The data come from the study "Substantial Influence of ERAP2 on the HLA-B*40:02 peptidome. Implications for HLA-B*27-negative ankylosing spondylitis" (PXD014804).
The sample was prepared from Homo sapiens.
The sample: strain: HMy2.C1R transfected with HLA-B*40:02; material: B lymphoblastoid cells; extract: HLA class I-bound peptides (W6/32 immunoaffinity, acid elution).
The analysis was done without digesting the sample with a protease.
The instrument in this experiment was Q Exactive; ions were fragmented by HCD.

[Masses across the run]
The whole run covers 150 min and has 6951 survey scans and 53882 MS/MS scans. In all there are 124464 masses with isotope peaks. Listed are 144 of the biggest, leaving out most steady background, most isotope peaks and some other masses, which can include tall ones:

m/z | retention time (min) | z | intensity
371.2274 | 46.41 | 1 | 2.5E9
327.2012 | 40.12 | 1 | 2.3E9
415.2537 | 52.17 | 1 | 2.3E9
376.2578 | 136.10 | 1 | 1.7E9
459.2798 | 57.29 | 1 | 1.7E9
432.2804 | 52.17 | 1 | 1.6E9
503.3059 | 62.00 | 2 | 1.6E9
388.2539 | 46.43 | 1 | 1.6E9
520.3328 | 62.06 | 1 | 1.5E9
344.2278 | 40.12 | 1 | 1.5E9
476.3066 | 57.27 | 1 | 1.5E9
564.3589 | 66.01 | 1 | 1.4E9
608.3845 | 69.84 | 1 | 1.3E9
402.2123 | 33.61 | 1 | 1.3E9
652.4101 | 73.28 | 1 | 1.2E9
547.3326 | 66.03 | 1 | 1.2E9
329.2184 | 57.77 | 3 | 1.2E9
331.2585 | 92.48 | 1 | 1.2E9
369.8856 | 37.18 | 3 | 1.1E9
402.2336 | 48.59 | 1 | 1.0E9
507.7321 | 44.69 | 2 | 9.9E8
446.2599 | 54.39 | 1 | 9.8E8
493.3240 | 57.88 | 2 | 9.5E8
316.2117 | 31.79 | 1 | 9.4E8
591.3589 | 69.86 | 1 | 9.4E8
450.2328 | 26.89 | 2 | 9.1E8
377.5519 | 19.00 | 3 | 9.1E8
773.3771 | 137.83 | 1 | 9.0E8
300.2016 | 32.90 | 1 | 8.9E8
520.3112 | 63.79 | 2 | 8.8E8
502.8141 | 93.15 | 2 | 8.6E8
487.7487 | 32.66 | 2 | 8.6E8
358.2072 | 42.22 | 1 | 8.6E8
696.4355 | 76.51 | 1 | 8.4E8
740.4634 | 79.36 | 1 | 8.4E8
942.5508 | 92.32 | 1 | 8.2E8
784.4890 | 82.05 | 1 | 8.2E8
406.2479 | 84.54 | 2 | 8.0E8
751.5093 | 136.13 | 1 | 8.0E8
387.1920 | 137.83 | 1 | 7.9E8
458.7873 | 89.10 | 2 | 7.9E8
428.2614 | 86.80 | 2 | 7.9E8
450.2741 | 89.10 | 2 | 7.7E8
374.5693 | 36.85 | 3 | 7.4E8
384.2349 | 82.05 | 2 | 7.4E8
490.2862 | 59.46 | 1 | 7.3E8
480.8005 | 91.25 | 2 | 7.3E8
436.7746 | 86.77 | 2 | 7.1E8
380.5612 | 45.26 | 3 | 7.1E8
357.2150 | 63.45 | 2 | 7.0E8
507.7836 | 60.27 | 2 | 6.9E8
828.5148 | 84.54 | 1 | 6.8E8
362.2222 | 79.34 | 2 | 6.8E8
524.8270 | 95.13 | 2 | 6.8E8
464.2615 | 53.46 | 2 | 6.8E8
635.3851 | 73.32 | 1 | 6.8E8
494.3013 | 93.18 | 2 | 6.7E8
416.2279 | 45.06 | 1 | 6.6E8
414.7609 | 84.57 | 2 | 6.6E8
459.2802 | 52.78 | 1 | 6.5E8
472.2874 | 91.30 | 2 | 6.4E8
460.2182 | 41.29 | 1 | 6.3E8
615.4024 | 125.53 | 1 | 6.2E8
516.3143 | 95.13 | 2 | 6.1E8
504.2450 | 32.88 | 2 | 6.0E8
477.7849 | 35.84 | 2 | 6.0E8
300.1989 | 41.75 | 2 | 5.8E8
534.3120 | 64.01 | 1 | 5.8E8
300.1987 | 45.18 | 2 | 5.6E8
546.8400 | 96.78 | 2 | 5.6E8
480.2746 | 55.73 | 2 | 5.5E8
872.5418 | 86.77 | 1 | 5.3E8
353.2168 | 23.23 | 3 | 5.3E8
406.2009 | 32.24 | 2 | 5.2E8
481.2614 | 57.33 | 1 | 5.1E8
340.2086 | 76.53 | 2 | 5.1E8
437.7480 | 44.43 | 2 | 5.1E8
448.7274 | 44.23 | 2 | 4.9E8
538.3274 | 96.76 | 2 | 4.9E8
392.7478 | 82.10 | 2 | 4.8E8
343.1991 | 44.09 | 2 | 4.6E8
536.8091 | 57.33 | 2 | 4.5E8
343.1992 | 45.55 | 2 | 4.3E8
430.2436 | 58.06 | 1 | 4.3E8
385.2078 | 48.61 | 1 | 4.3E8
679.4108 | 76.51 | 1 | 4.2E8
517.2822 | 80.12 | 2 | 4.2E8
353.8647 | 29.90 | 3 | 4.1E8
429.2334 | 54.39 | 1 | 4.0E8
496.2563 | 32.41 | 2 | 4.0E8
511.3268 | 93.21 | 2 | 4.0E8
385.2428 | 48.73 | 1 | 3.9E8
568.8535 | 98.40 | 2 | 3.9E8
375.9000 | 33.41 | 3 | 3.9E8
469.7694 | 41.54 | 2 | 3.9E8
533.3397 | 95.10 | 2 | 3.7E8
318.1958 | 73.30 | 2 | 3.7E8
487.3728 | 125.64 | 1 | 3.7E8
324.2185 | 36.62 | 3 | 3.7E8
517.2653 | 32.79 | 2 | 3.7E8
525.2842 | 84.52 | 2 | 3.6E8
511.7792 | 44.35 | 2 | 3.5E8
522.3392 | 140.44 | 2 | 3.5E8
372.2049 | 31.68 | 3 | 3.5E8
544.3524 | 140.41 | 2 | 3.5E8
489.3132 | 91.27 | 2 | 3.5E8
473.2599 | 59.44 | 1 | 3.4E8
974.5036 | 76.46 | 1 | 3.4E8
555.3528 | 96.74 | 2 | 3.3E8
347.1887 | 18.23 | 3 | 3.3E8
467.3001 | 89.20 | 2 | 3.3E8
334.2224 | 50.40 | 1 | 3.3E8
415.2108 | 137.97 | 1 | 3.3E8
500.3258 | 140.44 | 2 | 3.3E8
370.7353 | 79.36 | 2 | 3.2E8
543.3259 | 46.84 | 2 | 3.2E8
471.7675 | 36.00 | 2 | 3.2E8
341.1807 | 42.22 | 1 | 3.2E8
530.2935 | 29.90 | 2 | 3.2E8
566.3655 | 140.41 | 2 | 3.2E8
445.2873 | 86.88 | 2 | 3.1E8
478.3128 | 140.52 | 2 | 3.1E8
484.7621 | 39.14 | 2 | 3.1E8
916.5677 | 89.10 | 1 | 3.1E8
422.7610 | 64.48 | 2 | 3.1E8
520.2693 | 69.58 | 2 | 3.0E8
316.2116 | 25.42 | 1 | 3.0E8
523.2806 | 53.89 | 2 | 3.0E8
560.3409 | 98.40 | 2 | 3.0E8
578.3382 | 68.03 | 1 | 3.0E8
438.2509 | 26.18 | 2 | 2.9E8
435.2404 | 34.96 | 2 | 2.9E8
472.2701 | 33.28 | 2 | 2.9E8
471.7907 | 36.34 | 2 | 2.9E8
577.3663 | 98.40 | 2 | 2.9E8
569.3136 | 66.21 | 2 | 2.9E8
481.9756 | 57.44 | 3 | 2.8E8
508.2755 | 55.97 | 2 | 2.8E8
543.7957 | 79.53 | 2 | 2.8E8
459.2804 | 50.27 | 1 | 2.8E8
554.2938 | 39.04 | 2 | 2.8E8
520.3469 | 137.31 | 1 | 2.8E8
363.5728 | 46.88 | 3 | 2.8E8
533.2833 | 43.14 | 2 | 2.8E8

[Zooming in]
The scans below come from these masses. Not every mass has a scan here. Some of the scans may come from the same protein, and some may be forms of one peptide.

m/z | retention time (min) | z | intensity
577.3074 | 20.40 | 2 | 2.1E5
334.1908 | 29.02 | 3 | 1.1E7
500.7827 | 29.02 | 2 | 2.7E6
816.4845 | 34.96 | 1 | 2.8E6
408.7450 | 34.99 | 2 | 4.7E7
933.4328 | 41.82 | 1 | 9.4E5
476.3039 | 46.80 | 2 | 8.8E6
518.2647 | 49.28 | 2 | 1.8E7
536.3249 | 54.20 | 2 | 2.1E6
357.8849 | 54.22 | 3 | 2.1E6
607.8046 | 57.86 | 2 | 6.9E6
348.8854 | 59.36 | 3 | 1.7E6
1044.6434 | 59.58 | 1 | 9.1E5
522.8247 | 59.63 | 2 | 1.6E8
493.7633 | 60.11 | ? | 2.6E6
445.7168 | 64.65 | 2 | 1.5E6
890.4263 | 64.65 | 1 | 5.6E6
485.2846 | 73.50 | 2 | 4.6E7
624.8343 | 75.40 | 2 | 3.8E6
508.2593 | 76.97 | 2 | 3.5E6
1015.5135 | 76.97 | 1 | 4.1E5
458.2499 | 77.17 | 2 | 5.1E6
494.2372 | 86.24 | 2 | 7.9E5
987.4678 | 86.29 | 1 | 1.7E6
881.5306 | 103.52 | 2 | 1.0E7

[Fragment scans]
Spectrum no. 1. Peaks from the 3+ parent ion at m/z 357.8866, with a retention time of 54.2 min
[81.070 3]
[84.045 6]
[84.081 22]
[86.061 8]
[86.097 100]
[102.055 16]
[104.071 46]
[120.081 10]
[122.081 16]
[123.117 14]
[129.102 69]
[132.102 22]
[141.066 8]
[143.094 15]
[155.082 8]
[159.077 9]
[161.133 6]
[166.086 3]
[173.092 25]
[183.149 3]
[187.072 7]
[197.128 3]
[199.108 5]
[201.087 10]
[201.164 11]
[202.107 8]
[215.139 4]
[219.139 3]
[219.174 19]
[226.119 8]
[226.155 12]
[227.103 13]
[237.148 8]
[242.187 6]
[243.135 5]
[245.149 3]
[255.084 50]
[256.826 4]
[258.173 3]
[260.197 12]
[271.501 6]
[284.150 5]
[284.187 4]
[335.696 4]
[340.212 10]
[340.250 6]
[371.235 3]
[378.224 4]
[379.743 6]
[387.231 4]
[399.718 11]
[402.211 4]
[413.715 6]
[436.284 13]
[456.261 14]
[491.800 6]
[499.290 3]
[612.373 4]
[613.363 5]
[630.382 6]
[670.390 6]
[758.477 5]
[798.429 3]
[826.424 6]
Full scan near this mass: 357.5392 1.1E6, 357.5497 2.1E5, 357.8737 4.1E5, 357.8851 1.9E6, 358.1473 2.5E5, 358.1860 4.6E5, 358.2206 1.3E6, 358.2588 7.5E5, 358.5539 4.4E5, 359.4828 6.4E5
Explained peaks:
ion	m/z
y1 +L	132.10
y2 +K	260.20
y5 +QEL	630.38
y6 +K	758.48
y6++	379.74
y7++ +L	436.28
b2 +AE	201.09
y2-H2O	242.19
y5-H2O	612.37
y8-H2O++	491.80
a2	173.09
ELKQ internal	499.29
imm(E-H2O)	84.05
imm(K-NH3)	84.08
imm(L/I)	86.10
imm(E)	102.06
Candidate: AELKQELKL (very high, 99%)

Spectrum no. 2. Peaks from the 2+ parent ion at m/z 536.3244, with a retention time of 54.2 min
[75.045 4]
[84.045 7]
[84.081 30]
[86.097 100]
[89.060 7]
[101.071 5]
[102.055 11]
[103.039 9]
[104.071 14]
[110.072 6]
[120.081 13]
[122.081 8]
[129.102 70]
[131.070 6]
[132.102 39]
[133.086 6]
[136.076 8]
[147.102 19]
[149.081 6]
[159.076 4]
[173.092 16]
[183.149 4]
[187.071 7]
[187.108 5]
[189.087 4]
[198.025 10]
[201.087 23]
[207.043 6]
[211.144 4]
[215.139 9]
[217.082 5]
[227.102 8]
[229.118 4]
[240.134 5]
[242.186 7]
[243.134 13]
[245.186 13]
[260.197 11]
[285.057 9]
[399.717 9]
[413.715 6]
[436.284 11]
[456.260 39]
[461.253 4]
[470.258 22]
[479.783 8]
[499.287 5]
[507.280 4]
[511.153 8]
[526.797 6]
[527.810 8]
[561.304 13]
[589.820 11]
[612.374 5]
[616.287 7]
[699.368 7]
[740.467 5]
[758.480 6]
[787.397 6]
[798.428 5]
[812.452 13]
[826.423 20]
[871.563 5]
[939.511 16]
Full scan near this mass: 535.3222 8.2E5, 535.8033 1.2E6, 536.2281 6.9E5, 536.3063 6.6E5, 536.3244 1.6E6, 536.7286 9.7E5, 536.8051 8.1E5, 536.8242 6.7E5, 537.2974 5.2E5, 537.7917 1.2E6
The same neutral mass as scan 1, at another charge and at about the same time. Recurring here: that scan's b2, y1, y2, y6 and y7++.
Explained peaks:
ion	m/z
y1 +L	132.10
y2 +K	260.20
y6	758.48
y7 +L	871.56
y7++	436.28
b2 +AE	201.09
b6	699.37
b7 +L	812.45
y2-H2O	242.19
y5-H2O	612.37
y6-H2O	740.47
a2	173.09
parent-NH3++	527.81
ELKQ internal	499.29
imm(E-H2O)	84.05
imm(K-NH3)	84.08
imm(L/I)	86.10
imm(Q)	101.07
imm(E)	102.06
Candidate: AELKQELKL (very high, 99%)

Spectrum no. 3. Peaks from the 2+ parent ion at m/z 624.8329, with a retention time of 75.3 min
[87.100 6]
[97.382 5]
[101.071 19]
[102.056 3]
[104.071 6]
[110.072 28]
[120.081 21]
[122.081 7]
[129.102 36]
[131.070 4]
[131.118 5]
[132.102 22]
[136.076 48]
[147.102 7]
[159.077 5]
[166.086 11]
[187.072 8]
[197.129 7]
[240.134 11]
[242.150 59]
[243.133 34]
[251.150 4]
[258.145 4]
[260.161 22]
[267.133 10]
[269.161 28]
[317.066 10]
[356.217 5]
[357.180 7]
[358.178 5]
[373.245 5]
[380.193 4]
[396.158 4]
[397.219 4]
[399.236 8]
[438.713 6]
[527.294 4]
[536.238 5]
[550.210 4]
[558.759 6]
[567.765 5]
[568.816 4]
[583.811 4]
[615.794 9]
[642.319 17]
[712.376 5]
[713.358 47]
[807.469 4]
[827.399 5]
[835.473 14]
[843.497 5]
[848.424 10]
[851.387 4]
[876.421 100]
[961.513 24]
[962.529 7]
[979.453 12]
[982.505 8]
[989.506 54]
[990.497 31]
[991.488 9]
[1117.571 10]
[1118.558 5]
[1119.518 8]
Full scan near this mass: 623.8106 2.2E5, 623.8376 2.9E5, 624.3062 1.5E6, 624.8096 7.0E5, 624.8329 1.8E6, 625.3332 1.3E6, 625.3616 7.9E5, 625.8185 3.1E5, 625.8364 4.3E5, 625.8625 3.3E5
Explained peaks:
ion	m/z
y1 +L	132.10
y2 +Q	260.16
y3 +L	373.25
b3 +REI	399.24
b4 +Q	527.29
b5 +D	642.32
b6 +A	713.36
b6++	357.18
b7 +Y	876.42
b7++	438.71
b8 +L	989.51
b9 +Q	1117.57
y2-H2O	242.15
y2-NH3	243.13
y3-NH3	356.22
a7	848.42
a8	961.51
DA-CO internal	159.08
DA internal	187.07
imm(Q)	101.07
imm(E)	102.06
imm(Y)	136.08
Candidate: REIQDAYLQL (very high, 99%)

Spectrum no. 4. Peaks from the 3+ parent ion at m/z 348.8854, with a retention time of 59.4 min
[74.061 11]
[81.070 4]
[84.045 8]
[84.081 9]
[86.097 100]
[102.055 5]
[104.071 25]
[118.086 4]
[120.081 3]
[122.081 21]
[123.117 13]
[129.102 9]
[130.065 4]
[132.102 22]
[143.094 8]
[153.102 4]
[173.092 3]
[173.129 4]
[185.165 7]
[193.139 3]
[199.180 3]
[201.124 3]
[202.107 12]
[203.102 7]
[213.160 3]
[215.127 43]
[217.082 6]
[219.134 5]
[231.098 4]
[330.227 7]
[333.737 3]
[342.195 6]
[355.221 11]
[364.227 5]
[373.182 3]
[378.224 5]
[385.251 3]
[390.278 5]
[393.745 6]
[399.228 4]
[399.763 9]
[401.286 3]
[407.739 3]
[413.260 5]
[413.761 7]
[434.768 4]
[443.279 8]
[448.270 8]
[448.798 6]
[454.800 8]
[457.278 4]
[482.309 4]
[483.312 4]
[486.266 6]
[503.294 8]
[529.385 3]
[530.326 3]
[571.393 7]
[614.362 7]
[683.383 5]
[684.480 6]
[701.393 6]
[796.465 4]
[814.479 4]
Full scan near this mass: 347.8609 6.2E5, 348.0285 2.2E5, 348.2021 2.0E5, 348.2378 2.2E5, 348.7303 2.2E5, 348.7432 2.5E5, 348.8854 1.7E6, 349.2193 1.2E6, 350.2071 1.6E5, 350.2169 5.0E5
Explained peaks:
ion	m/z
y1 +I	132.10
y2 +S	219.13
b3 +RES	373.18
b4 +I	486.27
b5 +K	614.36
b6++ +L	364.23
b7++ +V	413.76
b8++ +S	457.28
y2-H2O	201.12
b6-H2O++	355.22
b8-H2O++	448.27
imm(E-H2O)	84.05
imm(K-NH3)	84.08
imm(L/I)	86.10
imm(E)	102.06
Candidate: RESIKLVSI (very high, 99%)

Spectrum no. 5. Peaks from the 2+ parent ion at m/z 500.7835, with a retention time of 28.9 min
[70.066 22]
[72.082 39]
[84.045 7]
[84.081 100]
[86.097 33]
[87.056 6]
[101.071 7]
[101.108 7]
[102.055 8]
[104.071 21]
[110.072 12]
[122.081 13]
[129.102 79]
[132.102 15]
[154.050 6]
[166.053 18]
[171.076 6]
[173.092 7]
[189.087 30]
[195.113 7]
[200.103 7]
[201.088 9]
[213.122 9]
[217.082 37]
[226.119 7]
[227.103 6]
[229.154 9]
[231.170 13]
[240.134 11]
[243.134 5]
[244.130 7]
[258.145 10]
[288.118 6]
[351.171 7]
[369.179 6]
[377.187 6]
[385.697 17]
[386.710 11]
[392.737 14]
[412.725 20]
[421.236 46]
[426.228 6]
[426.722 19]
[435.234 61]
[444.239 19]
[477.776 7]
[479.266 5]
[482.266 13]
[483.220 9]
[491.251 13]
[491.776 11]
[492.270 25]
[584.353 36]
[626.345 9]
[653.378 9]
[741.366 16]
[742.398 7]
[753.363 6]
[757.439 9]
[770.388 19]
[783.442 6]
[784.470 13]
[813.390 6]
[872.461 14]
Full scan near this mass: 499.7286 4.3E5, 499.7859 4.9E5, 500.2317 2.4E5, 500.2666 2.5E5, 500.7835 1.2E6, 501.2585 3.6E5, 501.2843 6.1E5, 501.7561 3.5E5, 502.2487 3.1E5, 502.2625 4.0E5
Explained peaks:
ion	m/z
y1 +I	132.10
y2 +V	231.17
y4 +NH	482.27
y6 +FK	757.44
y7 +D	872.46
b2 +KD	244.13
b6	770.39
b6++	385.70
b7++ +V	435.23
b2-H2O	226.12
b2-NH3	227.10
b6-NH3	753.36
b6-NH3++	377.19
b7-H2O++	426.23
b7-NH3++	426.72
a1	101.11
a6	742.40
parent-H2O++	491.78
parent-NH3++	492.27
imm(V)	72.08
imm(K-NH3)	84.08
imm(L/I)	86.10
imm(N)	87.06
imm(H)	110.07
Candidate: KDFKNHVI (very high, 99%)

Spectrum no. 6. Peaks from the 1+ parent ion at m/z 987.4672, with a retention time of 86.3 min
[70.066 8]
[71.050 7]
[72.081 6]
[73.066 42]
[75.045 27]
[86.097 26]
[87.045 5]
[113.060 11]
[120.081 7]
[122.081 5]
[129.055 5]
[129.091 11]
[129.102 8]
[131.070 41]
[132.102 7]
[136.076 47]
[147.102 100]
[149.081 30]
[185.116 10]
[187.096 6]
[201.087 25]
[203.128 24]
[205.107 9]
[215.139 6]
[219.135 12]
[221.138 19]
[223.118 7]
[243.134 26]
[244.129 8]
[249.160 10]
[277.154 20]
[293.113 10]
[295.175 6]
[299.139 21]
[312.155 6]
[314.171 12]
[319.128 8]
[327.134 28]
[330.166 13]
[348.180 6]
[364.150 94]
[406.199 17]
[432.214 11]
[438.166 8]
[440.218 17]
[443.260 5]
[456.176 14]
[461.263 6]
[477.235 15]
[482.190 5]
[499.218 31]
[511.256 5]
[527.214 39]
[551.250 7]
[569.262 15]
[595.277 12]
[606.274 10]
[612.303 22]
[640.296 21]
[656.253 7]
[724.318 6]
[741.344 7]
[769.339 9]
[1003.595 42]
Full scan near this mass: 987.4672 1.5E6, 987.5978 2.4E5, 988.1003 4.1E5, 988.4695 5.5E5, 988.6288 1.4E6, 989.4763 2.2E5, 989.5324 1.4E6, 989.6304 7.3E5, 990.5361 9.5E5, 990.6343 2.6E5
Explained peaks:
ion	m/z
y1 +L	132.10
y2 +S	219.14
y3 +E	348.18
y4 +L	461.26
b2 +AE	201.09
b3 +Y	364.15
b4 +Y	527.21
b5 +L	640.30
b6 +E	769.34
y3-H2O	330.17
a4	499.22
a5	612.30
a6	741.34
YLE internal	406.20
EYY-H2O internal	438.17
YYL internal	440.22
EYY internal	456.18
EYYL internal	569.26
imm(L/I)	86.10
imm(Y)	136.08
Candidate: AEYYLESL (very high, 99%)

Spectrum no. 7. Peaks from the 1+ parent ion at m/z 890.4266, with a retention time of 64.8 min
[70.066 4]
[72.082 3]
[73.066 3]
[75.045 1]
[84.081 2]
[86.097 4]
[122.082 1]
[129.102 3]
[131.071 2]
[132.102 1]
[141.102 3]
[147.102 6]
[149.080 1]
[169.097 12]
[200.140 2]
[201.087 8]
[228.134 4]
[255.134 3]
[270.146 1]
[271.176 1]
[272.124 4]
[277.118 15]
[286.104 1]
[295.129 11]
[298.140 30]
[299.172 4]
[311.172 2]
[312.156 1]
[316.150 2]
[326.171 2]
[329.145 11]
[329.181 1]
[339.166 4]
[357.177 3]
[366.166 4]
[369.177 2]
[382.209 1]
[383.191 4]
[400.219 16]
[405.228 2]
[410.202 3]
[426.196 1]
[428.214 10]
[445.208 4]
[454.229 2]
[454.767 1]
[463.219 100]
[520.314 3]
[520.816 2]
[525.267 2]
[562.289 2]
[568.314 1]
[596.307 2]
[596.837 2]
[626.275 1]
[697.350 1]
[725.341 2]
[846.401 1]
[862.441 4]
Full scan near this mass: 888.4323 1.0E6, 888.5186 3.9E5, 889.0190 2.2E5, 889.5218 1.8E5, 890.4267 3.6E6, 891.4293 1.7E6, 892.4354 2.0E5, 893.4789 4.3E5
Explained peaks:
ion	m/z
y2 +EF	295.13
y3 +A	366.17
y4 +P	463.22
y5 +V	562.29
b2 +AE	201.09
b3 +A	272.12
b4 +G	329.15
b5 +V	428.21
b6 +P	525.27
b7 +A	596.31
b8 +E	725.34
y2-H2O	277.12
y4-H2O	445.21
b5-H2O	410.20
a5	400.22
a7	568.31
a8	697.35
PA-CO internal	141.10
PA internal	169.10
AGV internal	228.13
PAE internal	298.14
EAGV internal	357.18
imm(P)	70.07
imm(V)	72.08
Candidate: AEAGVPAEF (very high, 99%)

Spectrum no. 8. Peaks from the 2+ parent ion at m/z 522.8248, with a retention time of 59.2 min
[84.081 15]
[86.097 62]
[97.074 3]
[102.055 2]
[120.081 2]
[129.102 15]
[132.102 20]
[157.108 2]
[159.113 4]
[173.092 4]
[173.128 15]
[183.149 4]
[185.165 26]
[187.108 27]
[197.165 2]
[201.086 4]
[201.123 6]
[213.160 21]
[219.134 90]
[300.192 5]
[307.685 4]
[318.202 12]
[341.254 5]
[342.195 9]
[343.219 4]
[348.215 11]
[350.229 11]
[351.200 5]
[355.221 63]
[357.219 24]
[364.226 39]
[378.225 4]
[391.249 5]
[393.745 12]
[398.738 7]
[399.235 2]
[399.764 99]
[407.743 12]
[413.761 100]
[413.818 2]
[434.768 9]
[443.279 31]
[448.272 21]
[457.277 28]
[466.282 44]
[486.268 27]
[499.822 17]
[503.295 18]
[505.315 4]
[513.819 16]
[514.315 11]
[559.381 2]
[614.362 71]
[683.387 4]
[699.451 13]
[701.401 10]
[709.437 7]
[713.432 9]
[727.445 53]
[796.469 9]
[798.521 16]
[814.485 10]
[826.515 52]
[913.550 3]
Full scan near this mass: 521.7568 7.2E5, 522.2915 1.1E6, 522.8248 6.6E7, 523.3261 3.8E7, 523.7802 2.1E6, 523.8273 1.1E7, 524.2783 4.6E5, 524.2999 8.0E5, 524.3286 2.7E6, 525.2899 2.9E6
The same neutral mass as scan 4, in a different charge state and at about the same time. The peaks in common include that scan's b4, b5, b6++, b7++, b8++, y1 and y2.
Explained peaks:
ion	m/z
y1 +I	132.10
y2 +S	219.13
y3 +V	318.20
y5 +KL	559.38
b4	486.27
b5 +K	614.36
b5++	307.69
b6 +L	727.45
b6++	364.23
b7 +V	826.52
b7++	413.76
b8 +S	913.55
b8++	457.28
y2-H2O	201.12
y3-H2O	300.19
b6-H2O	709.44
b6-H2O++	355.22
b8-H2O++	448.27
a6	699.45
a7	798.52
parent-H2O++	513.82
parent-NH3++	514.32
VS-CO internal	159.11
LV-CO internal	185.17
VS internal	187.11
LV internal	213.16
KLV internal	341.25
imm(K-NH3)	84.08
imm(L/I)	86.10
imm(E)	102.06
Candidate: RESIKLVSI (very high, 99%)

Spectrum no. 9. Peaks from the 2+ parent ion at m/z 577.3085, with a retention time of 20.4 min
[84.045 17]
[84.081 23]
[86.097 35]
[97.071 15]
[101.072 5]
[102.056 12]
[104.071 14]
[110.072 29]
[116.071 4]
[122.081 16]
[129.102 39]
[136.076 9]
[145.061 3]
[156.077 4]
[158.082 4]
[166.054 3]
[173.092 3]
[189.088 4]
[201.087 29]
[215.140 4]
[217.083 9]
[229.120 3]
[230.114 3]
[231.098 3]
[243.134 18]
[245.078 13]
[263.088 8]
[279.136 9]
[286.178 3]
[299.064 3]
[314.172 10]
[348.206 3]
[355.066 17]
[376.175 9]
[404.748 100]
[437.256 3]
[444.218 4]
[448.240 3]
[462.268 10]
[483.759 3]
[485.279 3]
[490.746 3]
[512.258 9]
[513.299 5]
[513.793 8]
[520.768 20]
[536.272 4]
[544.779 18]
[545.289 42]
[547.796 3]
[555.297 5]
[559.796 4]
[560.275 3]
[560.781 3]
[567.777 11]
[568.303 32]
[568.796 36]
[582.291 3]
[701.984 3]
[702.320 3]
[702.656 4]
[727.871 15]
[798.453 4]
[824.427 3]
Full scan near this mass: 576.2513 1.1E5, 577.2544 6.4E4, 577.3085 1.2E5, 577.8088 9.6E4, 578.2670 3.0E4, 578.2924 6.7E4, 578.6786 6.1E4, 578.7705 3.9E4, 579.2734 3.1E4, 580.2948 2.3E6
Explained peaks: -
Candidate: no reliable match

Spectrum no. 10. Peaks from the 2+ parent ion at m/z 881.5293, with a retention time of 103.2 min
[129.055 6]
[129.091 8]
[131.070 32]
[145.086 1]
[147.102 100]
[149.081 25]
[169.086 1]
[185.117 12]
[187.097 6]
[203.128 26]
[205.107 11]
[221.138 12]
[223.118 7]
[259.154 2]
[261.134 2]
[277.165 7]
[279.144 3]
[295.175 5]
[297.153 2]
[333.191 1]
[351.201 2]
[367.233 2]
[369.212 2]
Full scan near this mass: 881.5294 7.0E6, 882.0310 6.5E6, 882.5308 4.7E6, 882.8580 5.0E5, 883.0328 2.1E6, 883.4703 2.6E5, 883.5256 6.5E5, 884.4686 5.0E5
Explained peaks: -
Candidate: no peptide assigned

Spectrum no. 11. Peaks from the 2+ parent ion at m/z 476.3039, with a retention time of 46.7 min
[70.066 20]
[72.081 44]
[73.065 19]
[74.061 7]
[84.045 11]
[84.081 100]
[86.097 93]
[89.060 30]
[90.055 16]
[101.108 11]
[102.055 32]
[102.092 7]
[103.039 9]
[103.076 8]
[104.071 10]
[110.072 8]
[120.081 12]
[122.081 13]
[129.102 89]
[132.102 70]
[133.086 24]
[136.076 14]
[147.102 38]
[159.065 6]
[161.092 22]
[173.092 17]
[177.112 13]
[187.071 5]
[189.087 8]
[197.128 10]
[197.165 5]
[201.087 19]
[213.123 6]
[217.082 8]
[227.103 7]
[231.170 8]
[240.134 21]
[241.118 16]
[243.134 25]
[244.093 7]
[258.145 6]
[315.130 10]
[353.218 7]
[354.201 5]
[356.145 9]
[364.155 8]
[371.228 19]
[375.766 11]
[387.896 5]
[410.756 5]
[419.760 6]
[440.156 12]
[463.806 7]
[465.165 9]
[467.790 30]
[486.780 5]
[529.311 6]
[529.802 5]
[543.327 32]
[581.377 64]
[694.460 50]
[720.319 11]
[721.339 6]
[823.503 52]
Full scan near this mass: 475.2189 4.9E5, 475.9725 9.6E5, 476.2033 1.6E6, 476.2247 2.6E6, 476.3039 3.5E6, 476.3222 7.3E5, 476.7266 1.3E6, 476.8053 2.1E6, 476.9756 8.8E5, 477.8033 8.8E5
Explained peaks:
ion	m/z
y1 +L	132.10
y2 +V	231.17
y5 +PRP	581.38
y6 +L	694.46
y7 +E	823.50
b2 +KE	258.15
b3 +L	371.23
b7++	410.76
b2-H2O	240.13
b2-NH3	241.12
b3-H2O	353.22
b3-NH3	354.20
a1	101.11
parent-NH3++	467.79
PV internal	197.13
EL internal	243.13
imm(P)	70.07
imm(V)	72.08
imm(E-H2O)	84.05
imm(K-NH3)	84.08
imm(L/I)	86.10
imm(E)	102.06
Candidate: KELPRPVL (very high, 99%)

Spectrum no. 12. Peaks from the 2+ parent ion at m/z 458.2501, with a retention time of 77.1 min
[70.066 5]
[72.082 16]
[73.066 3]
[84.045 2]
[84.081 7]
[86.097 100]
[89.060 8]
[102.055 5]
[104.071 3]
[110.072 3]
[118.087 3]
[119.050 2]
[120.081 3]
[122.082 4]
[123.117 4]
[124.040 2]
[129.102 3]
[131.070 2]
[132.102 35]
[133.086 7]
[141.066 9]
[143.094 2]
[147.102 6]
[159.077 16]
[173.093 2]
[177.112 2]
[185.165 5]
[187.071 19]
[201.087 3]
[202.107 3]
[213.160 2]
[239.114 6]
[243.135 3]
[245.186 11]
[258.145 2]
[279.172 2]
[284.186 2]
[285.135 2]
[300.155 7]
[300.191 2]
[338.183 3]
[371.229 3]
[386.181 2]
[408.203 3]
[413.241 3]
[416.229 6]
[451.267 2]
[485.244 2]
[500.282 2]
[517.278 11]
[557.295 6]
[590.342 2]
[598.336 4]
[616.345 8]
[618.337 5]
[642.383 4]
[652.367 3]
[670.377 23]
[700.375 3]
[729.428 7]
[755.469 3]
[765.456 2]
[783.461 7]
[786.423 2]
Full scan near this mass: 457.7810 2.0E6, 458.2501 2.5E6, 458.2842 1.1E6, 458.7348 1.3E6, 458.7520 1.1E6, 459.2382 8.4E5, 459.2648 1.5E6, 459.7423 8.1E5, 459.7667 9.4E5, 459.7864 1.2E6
Explained peaks:
ion	m/z
y1 +L	132.10
y2 +F	279.17
y3 +H	416.23
y4 +T	517.28
y5 +V	616.35
y6 +L	729.43
b2 +GE	187.07
b3 +L	300.16
y5-H2O	598.34
a2	159.08
LV-CO internal	185.17
LV internal	213.16
TH internal	239.11
EL internal	243.14
HF internal	285.14
VTH internal	338.18
THF internal	386.18
LVTH internal	451.27
imm(V)	72.08
imm(E-H2O)	84.05
imm(L/I)	86.10
imm(E)	102.06
imm(H)	110.07
imm(F)	120.08
Candidate: GELVTHFL (very high, 99%)

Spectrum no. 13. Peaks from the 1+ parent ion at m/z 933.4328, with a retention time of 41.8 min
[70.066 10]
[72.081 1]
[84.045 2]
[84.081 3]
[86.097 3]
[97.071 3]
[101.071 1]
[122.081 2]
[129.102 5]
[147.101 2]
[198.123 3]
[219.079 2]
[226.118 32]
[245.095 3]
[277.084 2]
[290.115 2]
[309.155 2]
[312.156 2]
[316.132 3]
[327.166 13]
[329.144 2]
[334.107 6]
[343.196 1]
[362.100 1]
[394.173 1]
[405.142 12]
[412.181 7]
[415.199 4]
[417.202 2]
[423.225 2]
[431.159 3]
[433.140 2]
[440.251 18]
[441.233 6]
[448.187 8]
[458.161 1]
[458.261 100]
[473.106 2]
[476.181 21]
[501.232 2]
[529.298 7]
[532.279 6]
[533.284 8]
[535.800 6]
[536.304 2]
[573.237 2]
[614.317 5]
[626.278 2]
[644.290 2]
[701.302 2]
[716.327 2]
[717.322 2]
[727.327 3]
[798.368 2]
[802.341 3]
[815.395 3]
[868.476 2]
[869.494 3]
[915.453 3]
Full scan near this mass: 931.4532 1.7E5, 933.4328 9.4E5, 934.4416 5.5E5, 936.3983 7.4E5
Explained peaks:
ion	m/z
y4	458.26
y5 +A	529.30
b3 +ADM[Oxidation]	334.11
b4 +A	405.14
b5 +A	476.18
b6 +P	573.24
b8 +QT	802.34
y3-H2O	343.20
y4-H2O	440.25
y4-NH3	441.23
b5-CH4SO	412.18
a5	448.19
PQ-CO internal	198.12
M[Oxidation]A internal	219.08
PQ internal	226.12
M[Oxidation]AA internal	290.12
PQT-H2O internal	309.16
PQT internal	327.17
imm(P)	70.07
imm(Q-NH3)	84.05
imm(L/I)	86.10
imm(Q)	101.07
Candidate: ADM[Oxidation]AAPQTL (very high, 99%)

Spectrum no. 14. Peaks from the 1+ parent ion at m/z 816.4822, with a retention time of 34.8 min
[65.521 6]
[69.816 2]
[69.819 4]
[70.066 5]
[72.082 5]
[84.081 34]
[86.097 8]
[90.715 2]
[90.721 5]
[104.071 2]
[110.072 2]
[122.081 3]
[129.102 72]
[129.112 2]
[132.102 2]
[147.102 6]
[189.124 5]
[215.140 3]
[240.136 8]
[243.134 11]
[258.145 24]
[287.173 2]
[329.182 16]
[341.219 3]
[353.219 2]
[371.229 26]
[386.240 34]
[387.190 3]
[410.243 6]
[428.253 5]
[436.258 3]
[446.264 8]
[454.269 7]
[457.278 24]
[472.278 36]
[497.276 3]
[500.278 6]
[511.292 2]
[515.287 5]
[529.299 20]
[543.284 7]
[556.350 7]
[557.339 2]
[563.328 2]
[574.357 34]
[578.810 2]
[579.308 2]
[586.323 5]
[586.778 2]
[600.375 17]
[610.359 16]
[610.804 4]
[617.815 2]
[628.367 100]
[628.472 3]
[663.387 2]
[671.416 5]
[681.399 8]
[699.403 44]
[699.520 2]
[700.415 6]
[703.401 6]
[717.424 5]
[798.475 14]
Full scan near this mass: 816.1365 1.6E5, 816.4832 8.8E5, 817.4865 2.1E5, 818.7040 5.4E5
Explained peaks:
ion	m/z
y2 +AV	189.12
y5 +TGV	446.26
y6 +K	574.36
y7 +E	703.40
b2 +LE	243.13
b3 +K	371.23
b4 +T	472.28
b5 +G	529.30
b6 +V	628.37
b7 +A	699.40
y5-H2O	428.25
y6-H2O	556.35
b4-H2O	454.27
b5-H2O	511.29
b6-H2O	610.36
b7-H2O	681.40
a2	215.14
a6	600.38
parent-H2O	798.48
EK-H2O internal	240.14
EK internal	258.15
KTG internal	287.17
TGVA internal	329.18
KTGV internal	386.24
imm(V)	72.08
imm(K-NH3)	84.08
imm(L/I)	86.10
Candidate: LEKTGVAV (very high, 99%)

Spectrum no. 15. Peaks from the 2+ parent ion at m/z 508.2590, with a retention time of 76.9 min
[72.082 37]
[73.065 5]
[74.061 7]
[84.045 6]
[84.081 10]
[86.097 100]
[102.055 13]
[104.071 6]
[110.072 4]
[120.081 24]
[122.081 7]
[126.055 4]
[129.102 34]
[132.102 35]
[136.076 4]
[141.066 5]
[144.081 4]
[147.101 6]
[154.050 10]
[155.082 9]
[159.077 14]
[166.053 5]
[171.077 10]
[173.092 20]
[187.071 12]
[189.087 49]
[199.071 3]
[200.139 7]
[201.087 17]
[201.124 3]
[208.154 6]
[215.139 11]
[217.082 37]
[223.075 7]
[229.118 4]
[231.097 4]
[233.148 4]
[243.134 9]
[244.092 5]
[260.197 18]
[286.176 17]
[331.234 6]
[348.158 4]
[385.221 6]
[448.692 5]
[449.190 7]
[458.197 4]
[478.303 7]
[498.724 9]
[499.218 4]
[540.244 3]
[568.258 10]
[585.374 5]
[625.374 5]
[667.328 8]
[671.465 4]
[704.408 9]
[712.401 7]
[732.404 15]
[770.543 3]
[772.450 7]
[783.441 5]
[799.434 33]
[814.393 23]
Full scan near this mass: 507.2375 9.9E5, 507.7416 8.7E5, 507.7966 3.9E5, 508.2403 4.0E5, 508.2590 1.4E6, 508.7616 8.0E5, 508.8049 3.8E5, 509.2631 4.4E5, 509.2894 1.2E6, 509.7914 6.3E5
Explained peaks:
ion	m/z
y1 +I	132.10
y2 +K	260.20
y3 +A	331.23
y4 +F	478.30
y5 +F	625.37
y6 +S	712.40
y7 +S	799.43
b2 +SE	217.08
b2-H2O	199.07
a2	189.09
AK internal	200.14
imm(E-H2O)	84.05
imm(K-NH3)	84.08
imm(L/I)	86.10
imm(E)	102.06
imm(F)	120.08
Candidate: SESSFFAKI (very high, 99%)

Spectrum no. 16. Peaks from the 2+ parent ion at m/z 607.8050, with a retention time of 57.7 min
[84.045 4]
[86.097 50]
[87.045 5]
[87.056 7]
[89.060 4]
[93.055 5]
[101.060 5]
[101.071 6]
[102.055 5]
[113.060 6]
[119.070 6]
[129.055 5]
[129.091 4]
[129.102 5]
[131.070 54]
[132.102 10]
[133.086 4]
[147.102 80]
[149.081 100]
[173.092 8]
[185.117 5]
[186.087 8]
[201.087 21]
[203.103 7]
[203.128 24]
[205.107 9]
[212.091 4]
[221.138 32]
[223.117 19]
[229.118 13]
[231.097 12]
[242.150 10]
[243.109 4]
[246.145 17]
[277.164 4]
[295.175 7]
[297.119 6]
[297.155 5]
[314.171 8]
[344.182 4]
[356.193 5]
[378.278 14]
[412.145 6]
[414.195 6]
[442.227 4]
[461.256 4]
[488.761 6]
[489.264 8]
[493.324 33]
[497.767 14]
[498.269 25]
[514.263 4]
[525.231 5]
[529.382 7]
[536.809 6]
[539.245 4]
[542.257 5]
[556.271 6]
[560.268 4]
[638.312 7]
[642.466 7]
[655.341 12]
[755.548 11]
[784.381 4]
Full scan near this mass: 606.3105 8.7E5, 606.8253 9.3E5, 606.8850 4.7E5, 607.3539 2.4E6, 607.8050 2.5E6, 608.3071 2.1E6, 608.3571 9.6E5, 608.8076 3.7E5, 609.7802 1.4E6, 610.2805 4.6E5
Explained peaks:
ion	m/z
y1 +L	132.10
y2 +N	246.15
y5 +EGQ	560.27
b2 +AE	201.09
b3 +I	314.17
b4 +Q	442.23
b5 +N	556.27
b6 +V	655.34
b7 +E	784.38
y2-NH3	229.12
y3-H2O	356.19
y4-NH3	414.20
y5-H2O	542.26
b5-NH3	539.25
b6-NH3	638.31
a2	173.09
imm(E-H2O)	84.05
imm(L/I)	86.10
imm(N)	87.06
imm(Q)	101.07
imm(E)	102.06
Candidate: AEIQNVEGQNL (very high, 99%)

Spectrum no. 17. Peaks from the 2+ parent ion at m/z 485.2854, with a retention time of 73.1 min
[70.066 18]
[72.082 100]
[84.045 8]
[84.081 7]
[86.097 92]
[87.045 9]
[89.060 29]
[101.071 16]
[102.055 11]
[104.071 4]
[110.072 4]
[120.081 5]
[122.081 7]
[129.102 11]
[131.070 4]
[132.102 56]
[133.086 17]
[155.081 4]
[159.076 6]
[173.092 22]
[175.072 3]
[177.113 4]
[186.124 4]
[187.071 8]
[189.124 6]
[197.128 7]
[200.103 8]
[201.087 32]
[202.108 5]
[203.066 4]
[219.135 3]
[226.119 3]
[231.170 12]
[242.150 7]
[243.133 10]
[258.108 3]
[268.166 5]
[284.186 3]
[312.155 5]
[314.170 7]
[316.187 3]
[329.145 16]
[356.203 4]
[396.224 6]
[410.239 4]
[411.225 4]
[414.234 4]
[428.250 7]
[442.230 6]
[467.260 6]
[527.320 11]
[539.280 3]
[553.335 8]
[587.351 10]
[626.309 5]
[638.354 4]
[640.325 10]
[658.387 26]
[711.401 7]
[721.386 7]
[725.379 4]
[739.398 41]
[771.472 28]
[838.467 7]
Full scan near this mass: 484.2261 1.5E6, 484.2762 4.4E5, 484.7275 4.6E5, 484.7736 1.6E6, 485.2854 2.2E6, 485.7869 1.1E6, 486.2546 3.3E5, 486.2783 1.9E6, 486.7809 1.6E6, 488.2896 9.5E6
Explained peaks: -
Candidate: none found

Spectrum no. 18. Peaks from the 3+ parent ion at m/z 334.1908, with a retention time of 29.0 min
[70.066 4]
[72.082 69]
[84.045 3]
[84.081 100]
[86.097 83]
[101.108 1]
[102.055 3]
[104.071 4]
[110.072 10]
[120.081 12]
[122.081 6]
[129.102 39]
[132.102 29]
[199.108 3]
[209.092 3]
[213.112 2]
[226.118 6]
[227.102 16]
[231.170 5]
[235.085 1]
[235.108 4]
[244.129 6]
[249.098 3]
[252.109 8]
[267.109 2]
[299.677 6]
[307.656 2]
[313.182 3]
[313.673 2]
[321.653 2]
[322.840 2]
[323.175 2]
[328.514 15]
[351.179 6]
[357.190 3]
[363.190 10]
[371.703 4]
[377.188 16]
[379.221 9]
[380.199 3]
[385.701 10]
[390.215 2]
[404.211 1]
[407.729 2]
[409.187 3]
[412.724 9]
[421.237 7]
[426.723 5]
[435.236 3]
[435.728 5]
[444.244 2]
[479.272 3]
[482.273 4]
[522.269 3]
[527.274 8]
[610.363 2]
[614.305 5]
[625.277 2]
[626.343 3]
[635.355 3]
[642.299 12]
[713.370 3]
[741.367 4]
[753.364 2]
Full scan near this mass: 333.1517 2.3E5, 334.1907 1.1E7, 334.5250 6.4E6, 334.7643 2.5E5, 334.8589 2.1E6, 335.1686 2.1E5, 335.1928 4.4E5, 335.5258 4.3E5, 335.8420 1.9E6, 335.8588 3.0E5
The same neutral mass as scan 5, at another charge and at about the same time. Recurring here: scan 5's b2, b6++, b7++, y1, y2 and y4.
Explained peaks:
ion	m/z
y1 +I	132.10
y2 +V	231.17
y4 +NH	482.27
y5 +K	610.36
y6++ +F	379.22
b2 +KD	244.13
b6++	385.70
b7++ +V	435.24
b2-H2O	226.12
b2-NH3	227.10
b6-NH3	753.36
b6-NH3++	377.19
b7-NH3++	426.72
a1	101.11
parent-NH3+++	328.51
NH internal	252.11
NHV internal	351.18
FKN internal	390.22
KNHV internal	479.27
FKNH internal	527.27
imm(V)	72.08
imm(K-NH3)	84.08
imm(L/I)	86.10
imm(H)	110.07
imm(F)	120.08
Candidate: KDFKNHVI (very high, 99%)

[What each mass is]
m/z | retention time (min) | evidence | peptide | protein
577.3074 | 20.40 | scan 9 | not assigned | -
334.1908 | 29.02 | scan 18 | KDFKNHVI | SNX1
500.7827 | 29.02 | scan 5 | KDFKNHVI | SNX1
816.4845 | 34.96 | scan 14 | LEKTGVAV | FLNA
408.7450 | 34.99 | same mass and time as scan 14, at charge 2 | LEKTGVAV | FLNA
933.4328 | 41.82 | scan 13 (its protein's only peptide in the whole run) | ADM[Oxidation]AAPQTL | S1PR2 (rests on one peptide)
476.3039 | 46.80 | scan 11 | KELPRPVL | UTP14A (or a close relative)
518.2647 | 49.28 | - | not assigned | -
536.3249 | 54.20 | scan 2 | AELKQELKL | MRTFA
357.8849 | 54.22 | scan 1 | AELKQELKL | MRTFA
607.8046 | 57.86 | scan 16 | AEIQNVEGQNL | SP140
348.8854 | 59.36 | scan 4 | RESIKLVSI | FLNA (or a close relative)
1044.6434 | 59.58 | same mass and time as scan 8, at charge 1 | RESIKLVSI | FLNA (or a close relative)
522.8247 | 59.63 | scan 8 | RESIKLVSI | FLNA (or a close relative)
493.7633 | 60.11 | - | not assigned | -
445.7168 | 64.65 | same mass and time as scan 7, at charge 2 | AEAGVPAEF | FLNA
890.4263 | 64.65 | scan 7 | AEAGVPAEF | FLNA
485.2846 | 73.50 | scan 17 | not assigned | -
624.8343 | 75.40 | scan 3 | REIQDAYLQL | PREX1
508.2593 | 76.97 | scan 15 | SESSFFAKI | SP140 (or a close relative)
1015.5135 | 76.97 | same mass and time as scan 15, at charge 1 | SESSFFAKI | SP140 (or a close relative)
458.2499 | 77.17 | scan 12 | GELVTHFL | TANGO2
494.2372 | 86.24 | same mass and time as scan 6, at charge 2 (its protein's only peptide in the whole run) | AEYYLESL | NDUFB3 (rests on one peptide)
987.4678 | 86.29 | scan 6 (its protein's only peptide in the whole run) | AEYYLESL | NDUFB3 (rests on one peptide)
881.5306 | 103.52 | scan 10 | not assigned | -

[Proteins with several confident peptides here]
- Scans 4, 7, 8 and 14: 3 peptides of Filamin-A (FLNA, P21333). These scans cover residues 116-124, 682-689 and 2251-2259 of its 2647 residues. 1 of the peptides could also come from a close relative.
- Scans 15 and 16: 2 peptides of Nuclear body protein SP140 (SP140, Q13342). These scans cover residues 23-33 and 774-782 of its 867 residues. 1 of the peptides could also come from a close relative.